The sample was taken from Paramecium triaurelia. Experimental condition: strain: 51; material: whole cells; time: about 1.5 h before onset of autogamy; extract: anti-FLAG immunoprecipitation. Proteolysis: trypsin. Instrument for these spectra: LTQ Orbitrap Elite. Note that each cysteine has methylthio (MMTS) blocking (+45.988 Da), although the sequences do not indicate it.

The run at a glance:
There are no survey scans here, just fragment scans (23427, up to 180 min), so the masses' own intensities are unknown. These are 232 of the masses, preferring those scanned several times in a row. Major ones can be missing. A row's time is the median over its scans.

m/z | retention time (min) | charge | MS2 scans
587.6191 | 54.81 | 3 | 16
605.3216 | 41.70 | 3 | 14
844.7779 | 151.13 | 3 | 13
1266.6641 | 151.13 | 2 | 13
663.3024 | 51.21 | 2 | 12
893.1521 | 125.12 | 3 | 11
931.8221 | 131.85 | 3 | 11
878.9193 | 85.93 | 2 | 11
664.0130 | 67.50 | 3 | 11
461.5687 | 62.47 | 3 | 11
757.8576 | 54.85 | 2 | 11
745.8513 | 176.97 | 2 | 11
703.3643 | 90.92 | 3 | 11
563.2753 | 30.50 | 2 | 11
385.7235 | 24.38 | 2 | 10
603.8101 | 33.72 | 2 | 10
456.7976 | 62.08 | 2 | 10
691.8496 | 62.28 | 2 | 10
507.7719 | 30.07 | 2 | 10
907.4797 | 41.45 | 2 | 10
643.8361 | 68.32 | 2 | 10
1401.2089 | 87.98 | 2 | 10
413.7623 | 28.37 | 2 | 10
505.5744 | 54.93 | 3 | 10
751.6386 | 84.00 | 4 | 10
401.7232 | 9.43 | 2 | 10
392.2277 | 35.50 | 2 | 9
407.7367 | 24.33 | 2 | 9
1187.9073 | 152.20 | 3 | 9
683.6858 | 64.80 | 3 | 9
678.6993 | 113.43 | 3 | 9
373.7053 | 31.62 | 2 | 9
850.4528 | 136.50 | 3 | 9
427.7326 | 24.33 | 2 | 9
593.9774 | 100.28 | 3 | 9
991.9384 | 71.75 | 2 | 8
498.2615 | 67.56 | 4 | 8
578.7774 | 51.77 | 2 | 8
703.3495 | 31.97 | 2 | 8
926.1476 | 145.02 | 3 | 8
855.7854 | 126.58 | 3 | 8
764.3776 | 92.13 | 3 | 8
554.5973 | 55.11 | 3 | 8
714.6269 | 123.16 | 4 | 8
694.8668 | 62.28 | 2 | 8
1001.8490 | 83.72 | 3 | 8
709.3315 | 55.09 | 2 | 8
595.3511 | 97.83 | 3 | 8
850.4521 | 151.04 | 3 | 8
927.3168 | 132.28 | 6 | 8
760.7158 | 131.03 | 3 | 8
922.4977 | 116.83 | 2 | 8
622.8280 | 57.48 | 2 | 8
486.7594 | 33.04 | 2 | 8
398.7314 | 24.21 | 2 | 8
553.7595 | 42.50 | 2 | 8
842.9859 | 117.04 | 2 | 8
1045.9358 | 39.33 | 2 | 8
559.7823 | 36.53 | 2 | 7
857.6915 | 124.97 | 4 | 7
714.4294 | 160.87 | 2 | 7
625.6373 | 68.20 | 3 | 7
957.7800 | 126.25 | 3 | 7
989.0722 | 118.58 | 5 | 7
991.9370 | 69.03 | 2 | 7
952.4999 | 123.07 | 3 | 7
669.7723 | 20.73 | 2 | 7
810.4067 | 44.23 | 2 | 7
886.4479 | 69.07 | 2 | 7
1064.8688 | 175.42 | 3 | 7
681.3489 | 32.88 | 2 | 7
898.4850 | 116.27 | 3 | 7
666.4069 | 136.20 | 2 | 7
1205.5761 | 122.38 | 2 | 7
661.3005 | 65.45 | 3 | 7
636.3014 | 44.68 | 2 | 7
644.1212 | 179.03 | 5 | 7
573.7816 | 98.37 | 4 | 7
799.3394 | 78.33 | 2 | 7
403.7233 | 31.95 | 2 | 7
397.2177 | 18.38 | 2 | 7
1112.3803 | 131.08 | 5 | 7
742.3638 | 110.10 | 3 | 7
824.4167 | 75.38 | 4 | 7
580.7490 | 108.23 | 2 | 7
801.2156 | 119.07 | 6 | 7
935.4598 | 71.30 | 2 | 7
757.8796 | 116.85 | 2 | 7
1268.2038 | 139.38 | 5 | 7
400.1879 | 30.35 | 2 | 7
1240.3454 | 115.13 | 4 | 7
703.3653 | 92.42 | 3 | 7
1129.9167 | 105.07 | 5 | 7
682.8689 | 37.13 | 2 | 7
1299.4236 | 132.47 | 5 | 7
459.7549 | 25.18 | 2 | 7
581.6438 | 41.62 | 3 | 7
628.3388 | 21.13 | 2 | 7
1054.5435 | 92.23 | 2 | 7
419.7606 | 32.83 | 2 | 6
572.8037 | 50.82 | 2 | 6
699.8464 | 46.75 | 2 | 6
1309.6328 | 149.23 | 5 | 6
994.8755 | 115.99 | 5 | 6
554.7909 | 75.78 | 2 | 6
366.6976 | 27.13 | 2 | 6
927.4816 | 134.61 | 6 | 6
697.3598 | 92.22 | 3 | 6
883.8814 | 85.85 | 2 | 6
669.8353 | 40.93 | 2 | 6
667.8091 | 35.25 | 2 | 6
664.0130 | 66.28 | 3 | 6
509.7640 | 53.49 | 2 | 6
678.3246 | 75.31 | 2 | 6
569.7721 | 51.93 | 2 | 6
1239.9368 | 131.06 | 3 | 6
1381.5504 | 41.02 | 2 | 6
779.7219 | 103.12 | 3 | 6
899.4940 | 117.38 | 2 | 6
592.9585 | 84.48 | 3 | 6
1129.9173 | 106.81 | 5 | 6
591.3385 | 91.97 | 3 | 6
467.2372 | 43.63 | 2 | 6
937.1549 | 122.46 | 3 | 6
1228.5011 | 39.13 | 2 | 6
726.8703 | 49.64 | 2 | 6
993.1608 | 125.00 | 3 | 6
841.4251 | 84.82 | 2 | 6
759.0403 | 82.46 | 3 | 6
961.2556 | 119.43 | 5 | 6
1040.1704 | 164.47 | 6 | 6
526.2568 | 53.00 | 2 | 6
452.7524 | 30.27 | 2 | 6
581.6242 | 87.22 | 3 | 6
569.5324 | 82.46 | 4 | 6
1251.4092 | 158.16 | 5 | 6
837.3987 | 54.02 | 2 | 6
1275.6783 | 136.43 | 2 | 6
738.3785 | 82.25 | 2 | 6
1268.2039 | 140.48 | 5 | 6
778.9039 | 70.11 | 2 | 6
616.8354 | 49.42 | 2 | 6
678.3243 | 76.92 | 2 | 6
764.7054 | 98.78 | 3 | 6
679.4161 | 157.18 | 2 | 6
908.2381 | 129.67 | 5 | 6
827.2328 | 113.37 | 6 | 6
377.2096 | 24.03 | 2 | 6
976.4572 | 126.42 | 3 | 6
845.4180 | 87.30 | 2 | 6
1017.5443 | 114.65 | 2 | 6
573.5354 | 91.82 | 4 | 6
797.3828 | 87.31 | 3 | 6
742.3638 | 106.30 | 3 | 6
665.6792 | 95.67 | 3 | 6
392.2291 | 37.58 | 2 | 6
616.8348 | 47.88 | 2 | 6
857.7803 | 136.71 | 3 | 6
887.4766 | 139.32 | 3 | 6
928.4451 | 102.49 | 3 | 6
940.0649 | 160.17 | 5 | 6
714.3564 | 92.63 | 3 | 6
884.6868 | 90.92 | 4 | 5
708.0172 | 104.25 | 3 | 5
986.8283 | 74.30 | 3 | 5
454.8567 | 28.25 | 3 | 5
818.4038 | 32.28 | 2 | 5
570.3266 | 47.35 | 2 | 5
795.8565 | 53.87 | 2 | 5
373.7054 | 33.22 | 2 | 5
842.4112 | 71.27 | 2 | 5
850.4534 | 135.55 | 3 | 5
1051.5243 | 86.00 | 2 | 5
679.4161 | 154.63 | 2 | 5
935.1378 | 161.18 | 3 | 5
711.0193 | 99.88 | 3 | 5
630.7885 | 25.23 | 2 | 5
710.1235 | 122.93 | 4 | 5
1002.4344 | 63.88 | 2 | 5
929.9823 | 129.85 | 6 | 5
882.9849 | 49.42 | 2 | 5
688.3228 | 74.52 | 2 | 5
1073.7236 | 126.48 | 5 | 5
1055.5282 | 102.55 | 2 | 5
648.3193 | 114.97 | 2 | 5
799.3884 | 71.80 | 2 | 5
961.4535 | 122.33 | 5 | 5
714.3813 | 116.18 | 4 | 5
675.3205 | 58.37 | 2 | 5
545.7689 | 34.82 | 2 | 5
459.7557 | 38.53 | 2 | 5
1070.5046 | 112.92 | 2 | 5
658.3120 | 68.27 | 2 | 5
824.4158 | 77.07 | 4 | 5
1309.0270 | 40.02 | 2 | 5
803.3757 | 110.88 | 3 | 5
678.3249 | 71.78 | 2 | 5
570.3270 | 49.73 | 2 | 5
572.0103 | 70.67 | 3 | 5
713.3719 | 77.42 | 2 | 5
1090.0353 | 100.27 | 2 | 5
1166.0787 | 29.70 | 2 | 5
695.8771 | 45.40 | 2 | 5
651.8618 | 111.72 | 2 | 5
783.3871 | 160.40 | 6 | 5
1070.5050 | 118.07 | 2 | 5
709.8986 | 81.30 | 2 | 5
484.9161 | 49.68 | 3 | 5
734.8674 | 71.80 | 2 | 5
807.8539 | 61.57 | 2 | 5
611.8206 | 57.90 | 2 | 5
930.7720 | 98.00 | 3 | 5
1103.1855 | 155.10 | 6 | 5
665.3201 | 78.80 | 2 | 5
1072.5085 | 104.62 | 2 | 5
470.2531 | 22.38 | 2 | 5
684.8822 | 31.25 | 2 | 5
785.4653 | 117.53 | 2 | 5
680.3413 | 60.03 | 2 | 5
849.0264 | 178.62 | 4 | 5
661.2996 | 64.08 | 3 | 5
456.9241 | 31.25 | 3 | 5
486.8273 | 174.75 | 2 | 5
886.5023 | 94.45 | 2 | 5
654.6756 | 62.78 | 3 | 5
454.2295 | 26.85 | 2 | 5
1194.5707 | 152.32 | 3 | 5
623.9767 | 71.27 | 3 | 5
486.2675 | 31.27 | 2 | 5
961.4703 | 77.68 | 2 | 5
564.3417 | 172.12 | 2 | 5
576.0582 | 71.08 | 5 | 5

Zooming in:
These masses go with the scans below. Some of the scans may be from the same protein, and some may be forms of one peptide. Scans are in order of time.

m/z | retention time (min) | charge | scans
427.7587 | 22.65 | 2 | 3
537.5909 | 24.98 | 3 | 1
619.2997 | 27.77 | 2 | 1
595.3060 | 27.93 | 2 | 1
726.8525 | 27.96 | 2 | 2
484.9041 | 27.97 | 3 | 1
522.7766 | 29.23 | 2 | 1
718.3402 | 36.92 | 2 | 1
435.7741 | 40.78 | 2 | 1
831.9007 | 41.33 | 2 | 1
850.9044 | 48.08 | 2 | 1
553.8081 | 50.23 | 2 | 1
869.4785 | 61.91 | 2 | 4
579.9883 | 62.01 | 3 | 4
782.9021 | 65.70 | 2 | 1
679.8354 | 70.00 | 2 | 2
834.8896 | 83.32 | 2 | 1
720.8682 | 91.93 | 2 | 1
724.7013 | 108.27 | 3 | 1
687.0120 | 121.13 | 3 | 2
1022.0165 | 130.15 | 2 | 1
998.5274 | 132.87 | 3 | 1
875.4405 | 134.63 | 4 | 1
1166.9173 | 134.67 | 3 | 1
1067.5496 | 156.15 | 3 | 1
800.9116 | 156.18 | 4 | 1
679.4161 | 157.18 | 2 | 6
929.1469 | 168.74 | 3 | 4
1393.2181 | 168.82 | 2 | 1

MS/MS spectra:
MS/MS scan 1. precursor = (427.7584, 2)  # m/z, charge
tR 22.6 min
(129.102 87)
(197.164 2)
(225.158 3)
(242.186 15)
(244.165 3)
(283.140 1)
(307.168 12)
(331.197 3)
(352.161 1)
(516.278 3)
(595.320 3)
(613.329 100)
Peak labels: y5 = 613.33, y5^2+ = 307.17, b2 = 242.19, b5 = 595.32, y1-H2O = 129.10, b2-NH3 = 225.16
Peptide: KLDTHIK (35%)

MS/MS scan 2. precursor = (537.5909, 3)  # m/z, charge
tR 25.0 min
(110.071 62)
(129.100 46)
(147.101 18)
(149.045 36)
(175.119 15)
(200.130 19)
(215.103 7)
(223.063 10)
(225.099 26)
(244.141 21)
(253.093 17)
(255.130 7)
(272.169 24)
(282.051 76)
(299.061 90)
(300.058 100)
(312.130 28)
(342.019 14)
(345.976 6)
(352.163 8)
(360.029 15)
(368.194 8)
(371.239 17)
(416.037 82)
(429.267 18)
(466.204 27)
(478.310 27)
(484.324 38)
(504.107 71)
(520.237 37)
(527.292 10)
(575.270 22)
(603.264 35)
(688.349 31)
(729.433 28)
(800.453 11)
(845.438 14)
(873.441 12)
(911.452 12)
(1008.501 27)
Peak labels: no assignments
Peptide: no confident match

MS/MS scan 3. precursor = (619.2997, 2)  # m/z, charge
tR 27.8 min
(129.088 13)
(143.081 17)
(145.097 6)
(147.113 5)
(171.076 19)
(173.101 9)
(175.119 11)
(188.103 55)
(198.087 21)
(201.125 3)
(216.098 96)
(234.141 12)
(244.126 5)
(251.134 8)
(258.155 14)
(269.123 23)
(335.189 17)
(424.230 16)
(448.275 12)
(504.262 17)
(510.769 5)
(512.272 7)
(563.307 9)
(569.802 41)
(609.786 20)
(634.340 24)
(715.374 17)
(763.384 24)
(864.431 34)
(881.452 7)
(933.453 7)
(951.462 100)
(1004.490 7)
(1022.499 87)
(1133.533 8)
Peak labels: y1 = 147.11, y2 = 234.14, y3 = 335.19, y4 = 448.28, y5 = 563.31, y6 = 634.34, y7 = 763.38, y8 = 864.43, y9 = 951.46, y10 = 1022.50, b2 = 216.10, y9-H2O = 933.45, y10-H2O = 1004.49, b2-H2O = 198.09, b3-H2O = 269.12, a2 = 188.10
Peptide: NTASTEADLTSK (99%)

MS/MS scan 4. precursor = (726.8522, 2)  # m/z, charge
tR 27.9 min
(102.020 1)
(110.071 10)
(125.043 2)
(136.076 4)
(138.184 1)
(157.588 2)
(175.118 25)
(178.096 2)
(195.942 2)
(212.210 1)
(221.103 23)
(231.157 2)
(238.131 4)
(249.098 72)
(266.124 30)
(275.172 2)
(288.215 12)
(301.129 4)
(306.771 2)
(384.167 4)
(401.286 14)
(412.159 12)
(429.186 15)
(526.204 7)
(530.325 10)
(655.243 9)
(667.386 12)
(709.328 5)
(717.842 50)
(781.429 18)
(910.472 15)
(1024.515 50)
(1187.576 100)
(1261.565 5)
Peak labels: y1 = 175.12, y3 = 401.29, y4 = 530.33, y5 = 667.39, y6 = 781.43, y7 = 910.47, y8 = 1024.52, y9 = 1187.58, b2 = 266.12, b3 = 429.19, b2-NH3 = 249.10, b3-NH3 = 412.16, b4-NH3 = 526.20, b5-NH3 = 655.24, b10-NH3 = 1261.57, a2 = 238.13, parent-H2O^2+ = 717.84, int HY = 301.13, imm(H) = 110.07, imm(Y) = 136.08
Peptide: QHYNENHELLR (99%)

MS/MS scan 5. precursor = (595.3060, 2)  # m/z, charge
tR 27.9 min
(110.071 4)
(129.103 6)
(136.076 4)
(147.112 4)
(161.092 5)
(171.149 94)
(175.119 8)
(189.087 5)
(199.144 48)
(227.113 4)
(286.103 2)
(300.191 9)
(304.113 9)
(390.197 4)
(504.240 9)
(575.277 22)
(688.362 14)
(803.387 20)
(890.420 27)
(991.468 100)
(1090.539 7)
Peak labels: y1 = 147.11, y3 = 390.20, y4 = 504.24, y5 = 575.28, y6 = 688.36, y7 = 803.39, y8 = 890.42, y9 = 991.47, y10 = 1090.54, b2 = 199.14, b3 = 300.19, y1-H2O = 129.10, a2 = 171.15, int TS-CO = 161.09, int TS = 189.09, int TSD-H2O = 286.10, int TSD = 304.11
Peptide: VVTSDIANNEK (99%)

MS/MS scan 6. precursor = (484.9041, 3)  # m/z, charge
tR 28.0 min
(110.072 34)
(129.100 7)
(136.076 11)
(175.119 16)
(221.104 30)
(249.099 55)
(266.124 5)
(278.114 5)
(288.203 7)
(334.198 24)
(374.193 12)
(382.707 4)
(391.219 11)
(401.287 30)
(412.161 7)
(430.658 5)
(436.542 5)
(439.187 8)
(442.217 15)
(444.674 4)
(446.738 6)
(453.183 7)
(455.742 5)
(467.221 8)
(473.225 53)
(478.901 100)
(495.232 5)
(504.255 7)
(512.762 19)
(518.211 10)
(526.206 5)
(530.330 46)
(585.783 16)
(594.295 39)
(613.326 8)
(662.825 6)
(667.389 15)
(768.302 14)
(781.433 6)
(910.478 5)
Same neutral mass as scan 4, in a different charge state and at about the same time. Recurring here: scan 4's b2, y1, y3, y4, y5, y6 and y7.
Peak labels: y1 = 175.12, y2 = 288.20, y3 = 401.29, y4 = 530.33, y5 = 667.39, y5^2+ = 334.20, y6 = 781.43, y6^2+ = 391.22, y7 = 910.48, y7^2+ = 455.74, y8^2+ = 512.76, y9^2+ = 594.30, y10^2+ = 662.83, y10^3+ = 442.22, b2 = 266.12, y6-NH3^2+ = 382.71, y7-H2O^2+ = 446.74, y8-NH3^2+ = 504.26, y9-NH3^2+ = 585.78, b2-NH3 = 249.10, b3-NH3 = 412.16, b4-NH3 = 526.21, b6-H2O = 768.30, b7-H2O^2+ = 453.18, parent-H2O^3+ = 478.90, int YN = 278.11, imm(H) = 110.07, imm(Y) = 136.08
Peptide: QHYNENHELLR (99%)

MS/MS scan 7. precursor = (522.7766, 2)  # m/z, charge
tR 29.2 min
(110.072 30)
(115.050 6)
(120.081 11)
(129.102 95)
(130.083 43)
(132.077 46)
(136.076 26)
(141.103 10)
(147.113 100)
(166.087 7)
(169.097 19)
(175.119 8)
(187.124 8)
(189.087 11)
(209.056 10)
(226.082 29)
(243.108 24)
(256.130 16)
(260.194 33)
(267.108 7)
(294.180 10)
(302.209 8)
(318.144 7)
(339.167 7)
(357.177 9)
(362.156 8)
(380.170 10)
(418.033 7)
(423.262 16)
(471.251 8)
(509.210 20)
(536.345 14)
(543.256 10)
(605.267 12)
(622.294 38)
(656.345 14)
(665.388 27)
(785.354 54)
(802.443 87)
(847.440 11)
Peak labels: y1 = 147.11, y2 = 260.19, y3 = 423.26, y4 = 536.35, y5 = 665.39, y6 = 802.44, b2 = 243.11, b3 = 380.17, b4 = 509.21, b5 = 622.29, b6 = 785.35, y1-H2O = 129.10, b2-NH3 = 226.08, b3-H2O = 362.16, b5-NH3 = 605.27, int HE = 267.11, int HELY = 543.26, imm(H) = 110.07, imm(Y) = 136.08
Peptide: NQHELYIK (99%)

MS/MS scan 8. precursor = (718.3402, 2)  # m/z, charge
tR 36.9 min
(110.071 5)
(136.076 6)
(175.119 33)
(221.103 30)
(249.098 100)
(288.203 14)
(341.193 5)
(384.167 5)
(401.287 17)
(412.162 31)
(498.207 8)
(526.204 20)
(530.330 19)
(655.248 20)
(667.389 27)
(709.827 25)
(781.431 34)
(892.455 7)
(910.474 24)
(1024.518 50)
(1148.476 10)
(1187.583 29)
Against scan 4, the neutral mass is about 17.02 Da lighter. Shared peaks include scan 4's y1, y3, y4, y5, y6, y7, y8 and y9. Shifted by that mass: scan 4's b2 to 249.10, b3 to 412.16.
Peak labels: y1 = 175.12, y2 = 288.20, y3 = 401.29, y4 = 530.33, y5 = 667.39, y6 = 781.43, y7 = 910.47, y8 = 1024.52, y9 = 1187.58, b2 = 249.10, b3 = 412.16, b4 = 526.20, b5 = 655.25, b9 = 1148.48, a2 = 221.10, a3 = 384.17, a4 = 498.21, parent-NH3^2+ = 709.83, imm(H) = 110.07, imm(Y) = 136.08
Peptide: (-17.03)-QHYNENHELLR (99%)

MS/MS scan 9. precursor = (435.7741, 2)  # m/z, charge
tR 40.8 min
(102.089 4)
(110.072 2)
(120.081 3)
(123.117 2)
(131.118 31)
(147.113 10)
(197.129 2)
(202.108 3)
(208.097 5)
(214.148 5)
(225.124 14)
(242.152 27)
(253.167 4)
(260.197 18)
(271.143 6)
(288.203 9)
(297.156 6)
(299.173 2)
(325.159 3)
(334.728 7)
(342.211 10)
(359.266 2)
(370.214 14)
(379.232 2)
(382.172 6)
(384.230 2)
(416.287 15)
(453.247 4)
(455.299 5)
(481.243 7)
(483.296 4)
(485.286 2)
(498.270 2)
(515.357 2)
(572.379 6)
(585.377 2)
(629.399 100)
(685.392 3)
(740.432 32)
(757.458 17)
Peak labels: y1 = 147.11, y2 = 260.20, y3 = 359.27, y4 = 416.29, y5 = 515.36, y6 = 572.38, y7 = 629.40, y8 = 757.46, y8^2+ = 379.23, b2 = 242.15, b3 = 299.17, y8-NH3 = 740.43, b2-NH3 = 225.12, int GGVG = 271.14
Peptide: LQGGVGVIK (50%) / IQGGVGVIK (50%)

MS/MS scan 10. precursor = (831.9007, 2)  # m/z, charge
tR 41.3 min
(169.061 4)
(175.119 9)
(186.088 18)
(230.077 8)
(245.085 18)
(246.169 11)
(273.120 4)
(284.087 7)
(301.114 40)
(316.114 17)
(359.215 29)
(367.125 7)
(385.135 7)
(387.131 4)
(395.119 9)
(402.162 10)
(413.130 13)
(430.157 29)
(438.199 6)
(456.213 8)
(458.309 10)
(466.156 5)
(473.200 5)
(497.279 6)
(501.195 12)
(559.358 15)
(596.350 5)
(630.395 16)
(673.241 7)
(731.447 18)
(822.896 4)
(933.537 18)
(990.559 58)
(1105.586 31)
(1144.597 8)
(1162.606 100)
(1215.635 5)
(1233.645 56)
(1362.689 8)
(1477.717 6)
Peak labels: y1 = 175.12, y4 = 458.31, y5 = 559.36, y6 = 630.40, y7 = 731.45, y9 = 933.54, y10 = 990.56, y11 = 1105.59, y12 = 1162.61, y13 = 1233.65, y14 = 1362.69, y15 = 1477.72, b2 = 186.09, b3 = 301.11, b4 = 430.16, b5 = 501.20, b7 = 673.24, y12-H2O = 1144.60, y13-H2O = 1215.64, b2-NH3 = 169.06, b3-NH3 = 284.09, b4-NH3 = 413.13, a3 = 273.12, a4 = 402.16, a5 = 473.20, parent-H2O^2+ = 822.90, int ND = 230.08, int DEA = 316.11
Peptide: ANDEAGDGTTTATVLAR (99%)

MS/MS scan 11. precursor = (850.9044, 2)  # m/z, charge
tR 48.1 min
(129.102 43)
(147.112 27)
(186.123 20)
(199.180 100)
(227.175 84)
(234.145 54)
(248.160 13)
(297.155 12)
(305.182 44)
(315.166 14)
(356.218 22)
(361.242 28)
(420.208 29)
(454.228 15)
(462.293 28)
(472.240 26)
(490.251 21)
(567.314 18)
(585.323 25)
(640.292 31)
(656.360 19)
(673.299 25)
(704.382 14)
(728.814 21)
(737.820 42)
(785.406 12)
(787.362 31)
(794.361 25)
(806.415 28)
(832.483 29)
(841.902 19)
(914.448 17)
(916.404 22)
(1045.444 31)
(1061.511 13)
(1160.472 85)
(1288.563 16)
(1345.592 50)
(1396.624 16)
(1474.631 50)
Peak labels: y1 = 147.11, y2 = 234.15, y3 = 305.18, y4 = 420.21, y6 = 640.29, y7 = 787.36, y8 = 916.40, y9 = 1045.44, y10 = 1160.47, y11 = 1288.56, y12 = 1345.59, y12^2+ = 673.30, y13 = 1474.63, y13^2+ = 737.82, y14^2+ = 794.36, b2 = 227.18, b3 = 356.22, b6 = 656.36, b7 = 785.41, b8 = 914.45, b9 = 1061.51, b12 = 1396.62, y1-H2O = 129.10, y13-H2O^2+ = 728.81, a2 = 199.18, parent-H2O^2+ = 841.90, int GK = 186.12, int EGK-H2O = 297.16, int EGK = 315.17
Peptide: LLEGKDEEFGYDASK (99%)

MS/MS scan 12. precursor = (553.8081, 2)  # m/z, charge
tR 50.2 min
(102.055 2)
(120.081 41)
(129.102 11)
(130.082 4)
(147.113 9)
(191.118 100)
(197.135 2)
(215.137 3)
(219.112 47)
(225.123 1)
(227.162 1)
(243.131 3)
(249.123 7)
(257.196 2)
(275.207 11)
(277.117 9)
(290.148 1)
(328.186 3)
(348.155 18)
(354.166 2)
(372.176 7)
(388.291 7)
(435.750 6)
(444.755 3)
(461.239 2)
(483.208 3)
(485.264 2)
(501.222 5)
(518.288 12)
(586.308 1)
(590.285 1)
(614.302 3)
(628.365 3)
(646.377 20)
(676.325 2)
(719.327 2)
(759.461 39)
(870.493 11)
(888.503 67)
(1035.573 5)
Peak labels: y1 = 147.11, y2 = 275.21, y3 = 388.29, y5 = 646.38, y6 = 759.46, y7 = 888.50, y7^2+ = 444.76, y8 = 1035.57, y8^2+ = 518.29, b2 = 219.11, b3 = 348.16, b4 = 461.24, b5 = 590.29, b6 = 719.33, y1-H2O = 129.10, y2-H2O = 257.20, y5-H2O = 628.37, y7-H2O = 870.49, y7-H2O^2+ = 435.75, a2 = 191.12, int FE-CO = 249.12, int FE = 277.12, int EIE-H2O = 354.17, int EIE = 372.18, int IEEL = 485.26, int EIEE = 501.22, imm(E) = 102.06, imm(F) = 120.08
Peptide: AFEIEELKK (50%) / AFELEELKK (50%)

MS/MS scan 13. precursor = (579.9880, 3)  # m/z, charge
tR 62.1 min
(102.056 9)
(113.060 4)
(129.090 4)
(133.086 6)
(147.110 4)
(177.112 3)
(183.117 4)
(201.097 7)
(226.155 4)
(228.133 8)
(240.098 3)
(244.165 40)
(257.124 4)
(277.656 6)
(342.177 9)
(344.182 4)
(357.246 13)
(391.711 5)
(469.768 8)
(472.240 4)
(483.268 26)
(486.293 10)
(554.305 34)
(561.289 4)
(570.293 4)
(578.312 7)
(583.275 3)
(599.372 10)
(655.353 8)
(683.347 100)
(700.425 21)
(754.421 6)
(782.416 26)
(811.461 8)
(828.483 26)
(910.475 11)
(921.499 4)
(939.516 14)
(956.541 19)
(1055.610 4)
Peak labels: y2 = 244.17, y3 = 357.25, y4 = 486.29, y5 = 599.37, y6 = 700.43, y7 = 828.48, y8 = 956.54, y9 = 1055.61, b5 = 483.27, b6 = 554.31, b6^2+ = 277.66, b7 = 683.35, b7^2+ = 342.18, b8 = 782.42, b8^2+ = 391.71, b9 = 910.48, b11^2+ = 570.29, y2-H2O = 226.16, y7-NH3 = 811.46, y8-NH3 = 939.52, y8-H2O^2+ = 469.77, y12-NH3^2+ = 655.35, b11-H2O^2+ = 561.29, a8 = 754.42, int VQ = 228.13, int QQ = 257.12, int TIE = 344.18, int QTIE = 472.24, imm(E) = 102.06
Peptide: RAPSAAEVQQTIELPK (99%)

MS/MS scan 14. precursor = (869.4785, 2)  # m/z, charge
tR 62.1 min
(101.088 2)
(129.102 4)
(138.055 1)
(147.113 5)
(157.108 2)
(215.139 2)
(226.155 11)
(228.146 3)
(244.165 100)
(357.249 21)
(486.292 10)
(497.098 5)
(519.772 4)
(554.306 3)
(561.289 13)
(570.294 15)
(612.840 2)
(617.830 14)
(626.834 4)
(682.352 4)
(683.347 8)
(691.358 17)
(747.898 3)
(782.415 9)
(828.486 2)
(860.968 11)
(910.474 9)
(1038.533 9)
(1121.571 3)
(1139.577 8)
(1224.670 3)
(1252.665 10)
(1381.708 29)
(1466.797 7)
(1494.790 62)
The same neutral mass as scan 13, at another charge and at about the same time. The peaks in common include scan 13's b7, b8, b9, b11^2+, y2, y3, y4 and y7.
Peak labels: y1 = 147.11, y2 = 244.17, y3 = 357.25, y4 = 486.29, y7 = 828.49, b2 = 228.15, b6 = 554.31, b7 = 683.35, b8 = 782.42, b9 = 910.47, b10 = 1038.53, b10^2+ = 519.77, b11 = 1139.58, b11^2+ = 570.29, b12 = 1252.67, b12^2+ = 626.83, b13 = 1381.71, b13^2+ = 691.36, b14 = 1494.79, b14^2+ = 747.90, y1-H2O = 129.10, y2-H2O = 226.16, b11-H2O = 1121.57, b11-H2O^2+ = 561.29, b12-H2O^2+ = 617.83, b13-H2O^2+ = 682.35, a12 = 1224.67, a14 = 1466.80, parent-NH3^2+ = 860.97, int TI = 215.14
Peptide: RAPSAAEVQQTIELPK (99%)

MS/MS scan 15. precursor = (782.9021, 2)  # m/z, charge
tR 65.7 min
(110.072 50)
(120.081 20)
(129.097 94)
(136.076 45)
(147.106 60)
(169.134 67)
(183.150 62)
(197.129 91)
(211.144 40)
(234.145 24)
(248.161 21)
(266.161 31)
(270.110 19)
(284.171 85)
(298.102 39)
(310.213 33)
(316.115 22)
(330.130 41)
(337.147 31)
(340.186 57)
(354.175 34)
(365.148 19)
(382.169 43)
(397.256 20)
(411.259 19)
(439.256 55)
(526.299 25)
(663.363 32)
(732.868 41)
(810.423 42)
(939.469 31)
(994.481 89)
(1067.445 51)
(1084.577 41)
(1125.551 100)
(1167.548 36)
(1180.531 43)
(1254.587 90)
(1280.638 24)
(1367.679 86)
Peak labels: y2 = 284.17, y3 = 397.26, y4 = 526.30, y5 = 663.36, y6 = 810.42, y7 = 939.47, y8 = 1125.55, y9 = 1254.59, y10 = 1367.68, y11^2+ = 732.87, b2 = 197.13, b3 = 310.21, b4 = 439.26, b9 = 1167.55, b10 = 1280.64, y2-H2O = 266.16, a2 = 169.13, a4 = 411.26, int PI-CO = 183.15, int PI = 211.14, int PIE = 340.19, imm(H) = 110.07, imm(F) = 120.08
Peptide: VPIEWEFHEIHK isolated at M+1 (99%)

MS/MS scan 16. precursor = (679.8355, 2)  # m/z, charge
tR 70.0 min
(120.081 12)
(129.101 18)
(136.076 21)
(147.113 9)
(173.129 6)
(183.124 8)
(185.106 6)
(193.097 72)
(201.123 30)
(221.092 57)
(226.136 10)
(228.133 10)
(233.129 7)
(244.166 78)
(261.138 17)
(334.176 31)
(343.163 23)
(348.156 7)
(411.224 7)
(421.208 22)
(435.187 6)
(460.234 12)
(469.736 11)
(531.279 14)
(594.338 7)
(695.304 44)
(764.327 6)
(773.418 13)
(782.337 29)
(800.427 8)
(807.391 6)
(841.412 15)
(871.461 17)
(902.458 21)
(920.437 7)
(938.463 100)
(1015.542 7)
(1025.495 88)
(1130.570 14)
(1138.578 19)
Peak labels: y1 = 147.11, y2 = 244.17, y5 = 531.28, y7 = 841.41, y8 = 938.46, y8^2+ = 469.74, y9 = 1025.50, y10 = 1138.58, b2 = 221.09, b3 = 334.18, b4 = 421.21, y1-H2O = 129.10, a2 = 193.10, int IS-CO = 173.13, int IS = 201.12, int SPY = 348.16, int FATD = 435.19, int PYFATD = 695.30, imm(F) = 120.08, imm(Y) = 136.08
Peptide: GYISPYFATDPK (99%)

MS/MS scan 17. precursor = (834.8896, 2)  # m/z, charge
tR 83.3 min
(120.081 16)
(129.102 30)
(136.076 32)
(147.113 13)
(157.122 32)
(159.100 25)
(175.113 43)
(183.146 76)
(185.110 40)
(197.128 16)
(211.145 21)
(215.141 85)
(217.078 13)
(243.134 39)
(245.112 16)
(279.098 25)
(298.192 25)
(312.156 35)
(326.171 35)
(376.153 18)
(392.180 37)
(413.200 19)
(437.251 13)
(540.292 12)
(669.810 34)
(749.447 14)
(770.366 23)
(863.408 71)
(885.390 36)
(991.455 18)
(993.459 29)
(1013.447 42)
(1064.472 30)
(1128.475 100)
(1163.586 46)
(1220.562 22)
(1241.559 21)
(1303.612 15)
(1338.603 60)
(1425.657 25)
Peak labels: y3 = 437.25, y5 = 770.37, y6 = 885.39, y7 = 1013.45, y8 = 1128.48, y9 = 1241.56, y10 = 1338.60, y10^2+ = 669.81, y11 = 1425.66, b2 = 243.13, y8-CH4SO = 1064.47, b3-H2O = 312.16, a2 = 215.14, int PI = 211.15, int PID = 326.17, int SPID = 413.20, imm(Y) = 136.08
Peptide: EISPIDQDWM(+15.99)YVR isolated at M+1 (90%) / EISPIDQDW(+15.99)MYVR isolated at M+1 (5%)

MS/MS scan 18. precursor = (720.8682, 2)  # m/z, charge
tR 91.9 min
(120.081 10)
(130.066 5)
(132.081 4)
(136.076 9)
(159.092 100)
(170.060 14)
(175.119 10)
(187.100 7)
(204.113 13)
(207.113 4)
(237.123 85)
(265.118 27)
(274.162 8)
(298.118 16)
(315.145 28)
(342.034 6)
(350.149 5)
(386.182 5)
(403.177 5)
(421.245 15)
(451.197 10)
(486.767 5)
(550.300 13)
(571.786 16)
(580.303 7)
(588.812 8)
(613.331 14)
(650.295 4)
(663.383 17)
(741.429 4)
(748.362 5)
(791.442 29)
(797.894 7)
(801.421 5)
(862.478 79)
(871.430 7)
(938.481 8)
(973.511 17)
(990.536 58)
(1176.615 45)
Peak labels: y1 = 175.12, y4 = 550.30, y5 = 663.38, y6 = 791.44, y7 = 862.48, y8 = 990.54, y9 = 1176.62, y9^2+ = 588.81, b2 = 265.12, b3 = 451.20, b5 = 650.30, y8-NH3 = 973.51, y8-H2O^2+ = 486.77, y9-NH3^2+ = 580.30, a2 = 237.12, int WQ = 315.15, int YW = 350.15, int WQA = 386.18, imm(F) = 120.08, imm(Y) = 136.08, imm(W) = 159.09
Peptide: TYWQAQLEFVR (99%)

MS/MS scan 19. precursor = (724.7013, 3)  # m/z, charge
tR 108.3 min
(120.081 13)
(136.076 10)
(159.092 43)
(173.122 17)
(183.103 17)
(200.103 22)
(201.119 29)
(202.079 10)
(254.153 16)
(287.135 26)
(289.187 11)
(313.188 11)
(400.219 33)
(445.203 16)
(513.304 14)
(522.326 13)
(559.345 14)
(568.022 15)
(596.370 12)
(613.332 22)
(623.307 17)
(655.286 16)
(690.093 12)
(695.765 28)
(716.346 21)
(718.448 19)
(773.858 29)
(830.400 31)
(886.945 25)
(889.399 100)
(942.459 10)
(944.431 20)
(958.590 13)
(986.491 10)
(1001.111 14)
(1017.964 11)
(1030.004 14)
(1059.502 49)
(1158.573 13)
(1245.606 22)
Peak labels: y5 = 655.29, y7 = 889.40, y7^2+ = 445.20, y9 = 1059.50, y10 = 1158.57, y11 = 1245.61, y11^2+ = 623.31, y12^2+ = 716.35, y13^2+ = 773.86, y14^2+ = 830.40, y15^2+ = 886.95, y17^2+ = 986.49, y18^2+ = 1030.00, b4 = 400.22, b5 = 513.30, y2-NH3 = 287.14, y16-NH3^2+ = 942.46, b3-H2O = 254.15, int AQ = 200.10, int AQL = 313.19, imm(Y) = 136.08, imm(W) = 159.09
Peptide: ISAQLLDWSVGLPHGYMER (99%)

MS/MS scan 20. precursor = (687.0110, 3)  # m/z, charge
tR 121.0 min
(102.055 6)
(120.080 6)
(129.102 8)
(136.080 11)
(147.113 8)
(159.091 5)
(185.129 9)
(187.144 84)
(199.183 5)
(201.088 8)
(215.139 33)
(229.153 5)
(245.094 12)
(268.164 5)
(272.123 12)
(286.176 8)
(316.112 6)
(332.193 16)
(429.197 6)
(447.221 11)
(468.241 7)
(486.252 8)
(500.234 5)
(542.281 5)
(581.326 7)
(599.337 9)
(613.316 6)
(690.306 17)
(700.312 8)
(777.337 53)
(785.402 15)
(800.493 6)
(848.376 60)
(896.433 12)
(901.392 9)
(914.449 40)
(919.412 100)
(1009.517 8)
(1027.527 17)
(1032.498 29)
Peak labels: y1 = 147.11, y3 = 332.19, y4 = 447.22, y6 = 690.31, y7 = 777.34, y8 = 848.38, y9 = 919.41, y10 = 1032.50, b2 = 215.14, b3 = 286.18, b5 = 486.25, b6 = 599.34, b8 = 785.40, b9 = 914.45, b10 = 1027.53, y1-H2O = 129.10, y9-H2O = 901.39, b3-H2O = 268.16, b5-H2O = 468.24, b6-H2O = 581.33, b9-H2O = 896.43, b10-H2O = 1009.52, a2 = 187.14, int IA = 185.13, int AE = 201.09, int AEA = 272.12, int ADE = 316.11, int LADE = 429.20, imm(E) = 102.06
Peptide: TIAEALADELIAASNEDGQK (99%)

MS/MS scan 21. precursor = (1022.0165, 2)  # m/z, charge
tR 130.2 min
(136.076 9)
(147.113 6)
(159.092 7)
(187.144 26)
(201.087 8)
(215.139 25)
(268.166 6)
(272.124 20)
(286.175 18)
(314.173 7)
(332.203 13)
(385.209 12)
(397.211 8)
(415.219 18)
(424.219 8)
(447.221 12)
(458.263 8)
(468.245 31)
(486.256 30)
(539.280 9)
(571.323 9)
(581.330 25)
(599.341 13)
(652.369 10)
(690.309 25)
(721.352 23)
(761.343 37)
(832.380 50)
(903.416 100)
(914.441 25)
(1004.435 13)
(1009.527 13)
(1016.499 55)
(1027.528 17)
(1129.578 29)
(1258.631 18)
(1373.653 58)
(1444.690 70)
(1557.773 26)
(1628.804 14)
Peak labels: y1 = 147.11, y4 = 447.22, y6 = 690.31, y7 = 761.34, y8 = 832.38, y9 = 903.42, y10 = 1016.50, y11 = 1129.58, y12 = 1258.63, y13 = 1373.65, y14 = 1444.69, y15 = 1557.77, y16 = 1628.80, b2 = 215.14, b3 = 286.18, b4 = 415.22, b5 = 486.26, b6 = 599.34, b9 = 914.44, b10 = 1027.53, b3-H2O = 268.17, b4-H2O = 397.21, b5-H2O = 468.25, b6-H2O = 581.33, b7-H2O = 652.37, b10-H2O = 1009.53, a2 = 187.14, a5 = 458.26, int AE = 201.09, int AEA = 272.12, int IAE = 314.17, int IAEA = 385.21
Peptide: TIAEALADELIAAANEDGQK (99%)

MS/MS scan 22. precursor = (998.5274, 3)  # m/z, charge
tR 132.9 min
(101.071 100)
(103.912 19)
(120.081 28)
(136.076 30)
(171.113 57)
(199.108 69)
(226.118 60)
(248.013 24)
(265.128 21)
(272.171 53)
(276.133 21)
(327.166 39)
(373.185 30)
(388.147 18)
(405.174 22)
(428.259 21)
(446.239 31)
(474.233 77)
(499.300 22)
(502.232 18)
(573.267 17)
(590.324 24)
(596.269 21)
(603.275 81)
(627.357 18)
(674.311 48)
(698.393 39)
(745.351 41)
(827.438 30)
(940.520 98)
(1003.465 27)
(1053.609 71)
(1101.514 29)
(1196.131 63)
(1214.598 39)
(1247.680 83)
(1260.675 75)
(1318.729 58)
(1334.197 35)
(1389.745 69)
Peak labels: y2 = 272.17, y4 = 428.26, y5 = 499.30, y6 = 627.36, y7 = 698.39, y8 = 827.44, y9 = 940.52, y10 = 1053.61, y12 = 1247.68, y13 = 1318.73, y14 = 1389.75, y23^2+ = 1196.13, y24^2+ = 1260.68, y25^2+ = 1334.20, b2 = 199.11, b3 = 327.17, b4 = 474.23, b5 = 603.28, b6 = 674.31, b7 = 745.35, b10 = 1101.51, b11 = 1214.60, a2 = 171.11, a4 = 446.24, int PQ = 226.12, int QF = 276.13, int PQF = 373.19, int QFE = 405.17, int PQFE = 502.23, int PQFEA = 573.27, imm(Q) = 101.07, imm(F) = 120.08, imm(Y) = 136.08
Peptide: TPQFEAAQQ(+0.98)VIVQYAAGHILEAQAGVPR (45%) / TPQFEAAQ(+0.98)QVIVQYAAGHILEAQAGVPR (35%)

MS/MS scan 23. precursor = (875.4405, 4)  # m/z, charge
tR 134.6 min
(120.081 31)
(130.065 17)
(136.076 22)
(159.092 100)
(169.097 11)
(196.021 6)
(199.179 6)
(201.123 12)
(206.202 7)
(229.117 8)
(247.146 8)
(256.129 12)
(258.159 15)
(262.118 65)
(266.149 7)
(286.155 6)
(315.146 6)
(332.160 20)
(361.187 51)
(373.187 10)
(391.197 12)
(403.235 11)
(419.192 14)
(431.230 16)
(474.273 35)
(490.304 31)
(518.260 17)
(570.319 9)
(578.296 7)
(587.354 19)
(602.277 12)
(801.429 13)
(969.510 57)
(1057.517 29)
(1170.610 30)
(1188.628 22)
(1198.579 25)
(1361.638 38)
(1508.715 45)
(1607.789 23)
Peak labels: y4 = 490.30, y7 = 801.43, y9 = 969.51, y11 = 1198.58, y12 = 1361.64, y13 = 1508.72, y14 = 1607.79, b2 = 262.12, b3 = 361.19, b4 = 474.27, b5 = 587.35, b11 = 1188.63, b5-NH3 = 570.32, b10-H2O = 1057.52, b11-H2O = 1170.61, int PA = 169.10, int SL = 201.12, int VF = 247.15, int SPA = 256.13, int WV-CO = 258.16, int WV = 286.16, int PAY = 332.16, int WVS = 373.19, int SPAY = 419.19, int PAYV = 431.23, int PAYVF = 578.30, imm(F) = 120.08, imm(Y) = 136.08, imm(W) = 159.09
Peptide: FNVLLGTDQSLWVSPAYVFYNDPASSHPFVK (90%)

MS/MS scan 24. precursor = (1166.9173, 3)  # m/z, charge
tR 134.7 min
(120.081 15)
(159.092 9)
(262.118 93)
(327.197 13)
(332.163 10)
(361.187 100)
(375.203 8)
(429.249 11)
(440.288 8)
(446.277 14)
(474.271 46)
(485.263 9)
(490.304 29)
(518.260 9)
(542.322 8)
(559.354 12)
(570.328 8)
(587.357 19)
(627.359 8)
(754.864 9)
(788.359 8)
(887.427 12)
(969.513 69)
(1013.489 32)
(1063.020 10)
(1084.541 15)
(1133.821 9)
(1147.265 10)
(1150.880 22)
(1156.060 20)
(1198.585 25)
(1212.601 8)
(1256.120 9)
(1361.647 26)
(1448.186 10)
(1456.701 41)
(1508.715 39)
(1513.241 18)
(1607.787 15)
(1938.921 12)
The same neutral mass as scan 23, at another charge and at about the same time. The peaks in common include that scan's b4, b5, y4, y9, y11, y12, y13 and y14.
Peak labels: y4 = 490.30, y5 = 627.36, y9 = 969.51, y9^2+ = 485.26, y10 = 1084.54, y11 = 1198.59, y12 = 1361.65, y13 = 1508.72, y13^2+ = 754.86, y14 = 1607.79, y17 = 1938.92, y18^2+ = 1013.49, y19^2+ = 1063.02, y20^2+ = 1156.06, y21^2+ = 1212.60, y22^2+ = 1256.12, y26^2+ = 1456.70, y27^2+ = 1513.24, b2 = 262.12, b3 = 361.19, b4 = 474.27, b5 = 587.36, y26-NH3^2+ = 1448.19, b5-NH3 = 570.33, a4 = 446.28, int NVLL = 440.29, imm(F) = 120.08, imm(W) = 159.09
Peptide: FNVLLGTDQSLWVSPAYVFYNDPASSHPFVK (99%)

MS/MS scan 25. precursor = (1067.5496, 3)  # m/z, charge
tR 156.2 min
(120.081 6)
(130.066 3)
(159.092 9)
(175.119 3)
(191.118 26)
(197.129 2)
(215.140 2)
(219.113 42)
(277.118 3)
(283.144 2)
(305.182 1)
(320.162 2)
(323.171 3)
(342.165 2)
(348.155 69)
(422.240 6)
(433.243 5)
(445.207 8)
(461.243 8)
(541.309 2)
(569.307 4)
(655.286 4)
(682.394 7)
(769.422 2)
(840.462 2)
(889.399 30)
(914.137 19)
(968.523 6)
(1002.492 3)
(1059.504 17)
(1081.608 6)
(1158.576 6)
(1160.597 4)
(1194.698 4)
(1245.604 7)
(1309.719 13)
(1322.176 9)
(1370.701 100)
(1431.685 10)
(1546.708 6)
Compared with scan 19, this peptide measures about 1028.54 Da heavier. Shared peaks include scan 19's y5, y7, y7^2+, y9, y10 and y11.
Peak labels: y1 = 175.12, y5 = 655.29, y7 = 889.40, y7^2+ = 445.21, y8 = 1002.49, y9 = 1059.50, y10 = 1158.58, y11 = 1245.60, y12 = 1431.69, y13 = 1546.71, y23^2+ = 1322.18, y24^2+ = 1370.70, b2 = 219.11, b3 = 348.16, b4 = 461.24, a2 = 191.12, a3 = 320.16, a4 = 433.24, int FE = 277.12, int PPQ = 323.17, int PPQV = 422.24, int PPQVF = 569.31, int PPQVFI = 682.39, imm(F) = 120.08, imm(W) = 159.09
Peptide: AFEIPPQVFISAQLLDWSVGLPHGYMER (90%)

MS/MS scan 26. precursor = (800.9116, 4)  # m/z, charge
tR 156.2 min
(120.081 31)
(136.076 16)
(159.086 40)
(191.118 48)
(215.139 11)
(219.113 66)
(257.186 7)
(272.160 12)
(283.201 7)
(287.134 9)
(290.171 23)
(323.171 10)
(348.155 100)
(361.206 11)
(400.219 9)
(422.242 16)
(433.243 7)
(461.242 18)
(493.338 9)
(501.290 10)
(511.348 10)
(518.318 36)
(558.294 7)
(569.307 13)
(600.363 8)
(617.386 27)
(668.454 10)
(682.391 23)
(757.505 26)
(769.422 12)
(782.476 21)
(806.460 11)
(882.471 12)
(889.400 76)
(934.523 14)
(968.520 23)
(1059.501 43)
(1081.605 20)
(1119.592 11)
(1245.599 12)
Same neutral mass as scan 25, at another charge and at about the same time. The peaks in common include scan 25's b2, b3, b4, y7, y9 and y11.
Peak labels: y7 = 889.40, y9 = 1059.50, y11 = 1245.60, b2 = 219.11, b3 = 348.16, b4 = 461.24, b5 = 558.29, b8 = 882.47, y2-NH3 = 287.13, a2 = 191.12, a4 = 433.24, int ISA = 272.16, int PPQ = 323.17, int ISAQ = 400.22, int PPQV = 422.24, int PPQVF = 569.31, int PPQVFI = 682.39, imm(F) = 120.08, imm(Y) = 136.08
Peptide: AFEIPPQVFISAQLLDWSVGLPHGYMER (90%)

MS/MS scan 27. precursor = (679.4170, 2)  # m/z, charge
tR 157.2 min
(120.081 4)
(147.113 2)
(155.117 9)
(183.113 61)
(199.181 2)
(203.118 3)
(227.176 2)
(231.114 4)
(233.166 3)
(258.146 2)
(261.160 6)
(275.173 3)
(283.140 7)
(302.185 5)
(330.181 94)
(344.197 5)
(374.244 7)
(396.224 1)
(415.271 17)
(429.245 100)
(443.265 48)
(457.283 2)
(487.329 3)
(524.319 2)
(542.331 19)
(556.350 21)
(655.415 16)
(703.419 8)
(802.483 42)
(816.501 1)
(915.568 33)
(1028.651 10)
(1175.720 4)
Peak labels: no assignments
Peptide: unassigned

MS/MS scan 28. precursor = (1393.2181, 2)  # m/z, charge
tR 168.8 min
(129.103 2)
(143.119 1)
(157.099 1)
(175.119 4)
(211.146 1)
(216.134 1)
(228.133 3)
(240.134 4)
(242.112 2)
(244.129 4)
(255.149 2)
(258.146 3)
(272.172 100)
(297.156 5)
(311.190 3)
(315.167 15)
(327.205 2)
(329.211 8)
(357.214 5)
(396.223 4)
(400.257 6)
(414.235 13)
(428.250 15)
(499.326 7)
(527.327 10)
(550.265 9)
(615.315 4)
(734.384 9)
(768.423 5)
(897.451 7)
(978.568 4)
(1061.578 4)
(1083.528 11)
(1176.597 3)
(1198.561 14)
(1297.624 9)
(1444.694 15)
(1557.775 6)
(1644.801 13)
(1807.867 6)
Peak labels: y1 = 175.12, y2 = 272.17, y4 = 550.27, y6 = 734.38, y7 = 897.45, y8 = 1083.53, y9 = 1198.56, y10 = 1297.62, y11 = 1444.69, y12 = 1557.78, y13 = 1644.80, y14 = 1807.87, b3 = 258.15, b4 = 357.21, b5 = 428.25, b6 = 527.33, b9 = 768.42, b11 = 978.57, y2-NH3 = 255.15, b3-H2O = 240.13, a5 = 400.26, a6 = 499.33, int GV-CO = 129.10, int GV = 157.10, int PL = 211.15, int GVA = 228.13, int GPS = 242.11, int SGV = 244.13, int SGVA = 315.17, int GVAV = 327.21
Peptide: LSGVAVGPSPLYSLFVDWYAIYDPR (99%)

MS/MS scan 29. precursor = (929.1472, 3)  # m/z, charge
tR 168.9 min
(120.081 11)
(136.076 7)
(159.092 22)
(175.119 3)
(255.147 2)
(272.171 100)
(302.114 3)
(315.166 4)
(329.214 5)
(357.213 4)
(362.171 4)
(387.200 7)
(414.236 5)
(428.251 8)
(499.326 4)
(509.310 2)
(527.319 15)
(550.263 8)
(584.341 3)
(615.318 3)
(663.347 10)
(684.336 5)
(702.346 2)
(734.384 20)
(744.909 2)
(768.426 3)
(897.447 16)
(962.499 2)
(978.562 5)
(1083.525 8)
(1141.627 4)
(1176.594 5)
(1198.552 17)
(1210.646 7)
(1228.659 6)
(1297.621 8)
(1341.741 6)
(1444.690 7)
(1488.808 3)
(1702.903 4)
The same neutral mass as scan 28, in a different charge state and at about the same time. Shared peaks include scan 28's y2, y4, y6, y7, y8, y9, y10 and y11.
Peak labels: y1 = 175.12, y2 = 272.17, y3 = 387.20, y4 = 550.26, y5 = 663.35, y6 = 734.38, y7 = 897.45, y8 = 1083.53, y9 = 1198.55, y10 = 1297.62, y11 = 1444.69, b4 = 357.21, b5 = 428.25, b6 = 527.32, b7 = 584.34, b9 = 768.43, b11 = 978.56, b12 = 1141.63, b13 = 1228.66, b14 = 1341.74, b15 = 1488.81, b17 = 1702.90, y2-NH3 = 255.15, b6-H2O = 509.31, b13-H2O = 1210.65, a6 = 499.33, int DW = 302.11, int SGVA = 315.17, int FVD = 362.17, imm(F) = 120.08, imm(Y) = 136.08, imm(W) = 159.09
Peptide: LSGVAVGPSPLYSLFVDWYAIYDPR (99%)

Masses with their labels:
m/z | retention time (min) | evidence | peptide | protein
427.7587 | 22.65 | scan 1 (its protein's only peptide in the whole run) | KLDTHIK (only a guess) | Transmembrane protein (A0A8S1UYU0), if the peptide is right (rests on one peptide)
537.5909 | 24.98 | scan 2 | no label | -
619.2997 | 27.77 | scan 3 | NTASTEADLTSK | Ribosomal protein L3 (A0A8S1RYQ3)
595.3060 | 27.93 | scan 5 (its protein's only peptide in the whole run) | VVTSDIANNEK | Uncharacterized protein (A0A8S1Y335) (rests on one peptide)
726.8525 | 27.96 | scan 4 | QHYNENHELLR | Ribosomal protein eL8/eL30/eS12/Gadd45 domain-containing protein (A0A8S1TIY9)
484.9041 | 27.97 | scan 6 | QHYNENHELLR | Ribosomal protein eL8/eL30/eS12/Gadd45 domain-containing protein (A0A8S1TIY9)
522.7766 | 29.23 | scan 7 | NQHELYIK | RAP domain-containing protein (A0A8S1SNH2)
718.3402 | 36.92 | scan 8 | (-17.03)-QHYNENHELLR | Ribosomal protein eL8/eL30/eS12/Gadd45 domain-containing protein (A0A8S1TIY9)
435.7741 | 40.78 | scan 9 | LQGGVGVIK (I or L uncertain) | Heat shock protein 60 (A0A8S1VX01)
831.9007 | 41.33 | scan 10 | ANDEAGDGTTTATVLAR | Heat shock protein 60 (A0A8S1VX01)
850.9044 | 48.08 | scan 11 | LLEGKDEEFGYDASK | a variant or close relative of Heat shock protein 60 (A0A8S1VX01)
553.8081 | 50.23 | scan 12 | AFEIEELKK (I or L uncertain) | Ribosomal protein eL8/eL30/eS12/Gadd45 domain-containing protein (A0A8S1TIY9)
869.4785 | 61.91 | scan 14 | RAPSAAEVQQTIELPK | H-type lectin domain-containing protein (A0A8S1WJM2)
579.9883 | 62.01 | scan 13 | RAPSAAEVQQTIELPK | H-type lectin domain-containing protein (A0A8S1WJM2)
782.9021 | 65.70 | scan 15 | VPIEWEFHEIHK isolated at M+1 | Isopropylmalate dehydrogenase-like domain-containing protein (A0A8S1WXJ9)
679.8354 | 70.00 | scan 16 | GYISPYFATDPK | Heat shock protein 60 (A0A8S1VX01)
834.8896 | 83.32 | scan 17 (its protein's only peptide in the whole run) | EISPIDQDWM(+15.99)YVR isolated at M+1 (site uncertain) | 40S ribosomal protein S19 (A0A8S1THN5) (rests on one peptide)
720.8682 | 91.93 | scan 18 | TYWQAQLEFVR | H-type lectin domain-containing protein (A0A8S1WJM2)
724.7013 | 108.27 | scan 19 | ISAQLLDWSVGLPHGYMER | H-type lectin domain-containing protein (A0A8S1WJM2)
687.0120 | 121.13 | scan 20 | TIAEALADELIAASNEDGQK | Small ribosomal subunit protein uS7 domain-containing protein (A0A8S1V2R8)
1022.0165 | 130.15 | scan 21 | TIAEALADELIAAANEDGQK | a variant or close relative of Small ribosomal subunit protein uS7 domain-containing protein (A0A8S1V2R8)
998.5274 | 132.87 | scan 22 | TPQFEAAQQ(+0.98)VIVQYAAGHILEAQAGVPR (only a guess) | H-type lectin domain-containing protein (A0A8S1WJM2), if the peptide is right
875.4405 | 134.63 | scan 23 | FNVLLGTDQSLWVSPAYVFYNDPASSHPFVK | H-type lectin domain-containing protein (A0A8S1WJM2)
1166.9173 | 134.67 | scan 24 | FNVLLGTDQSLWVSPAYVFYNDPASSHPFVK | H-type lectin domain-containing protein (A0A8S1WJM2)
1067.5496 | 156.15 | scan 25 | AFEIPPQVFISAQLLDWSVGLPHGYMER | H-type lectin domain-containing protein (A0A8S1WJM2)
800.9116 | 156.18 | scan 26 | AFEIPPQVFISAQLLDWSVGLPHGYMER | H-type lectin domain-containing protein (A0A8S1WJM2)
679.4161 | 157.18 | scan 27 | no label | -
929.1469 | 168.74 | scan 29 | LSGVAVGPSPLYSLFVDWYAIYDPR | H-type lectin domain-containing protein (A0A8S1WJM2)
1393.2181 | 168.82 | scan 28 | LSGVAVGPSPLYSLFVDWYAIYDPR | H-type lectin domain-containing protein (A0A8S1WJM2)

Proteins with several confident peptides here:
- Scans 4, 6, 8 and 12: 2 peptides of Ribosomal protein eL8/eL30/eS12/Gadd45 domain-containing protein (POCTA_138.1.T0240198, A0A8S1TIY9, Paramecium octaurelia). These scans cover residues 257-267 and 288-296 of its 299 residues.
- Scans 9, 10, 11 and 16: 4 peptides of Heat shock protein 60 (POCTA_138.1.T0740246, A0A8S1VX01, Paramecium octaurelia) or of its close relatives.
- Scans 13, 14, 18, 19, 23, 24, 25, 26, 28 and 29: 6 peptides of H-type lectin domain-containing protein (POCTA_138.1.T0940066, A0A8S1WJM2, Paramecium octaurelia). These scans cover residues 56-83, 94-118 and 189-246 of its 407 residues. Scan 22 may belong here too.
- Scans 20 and 21: 2 peptides of Small ribosomal subunit protein uS7 domain-containing protein (POCTA_138.1.T0570083, A0A8S1V2R8, Paramecium octaurelia) or of its close relatives.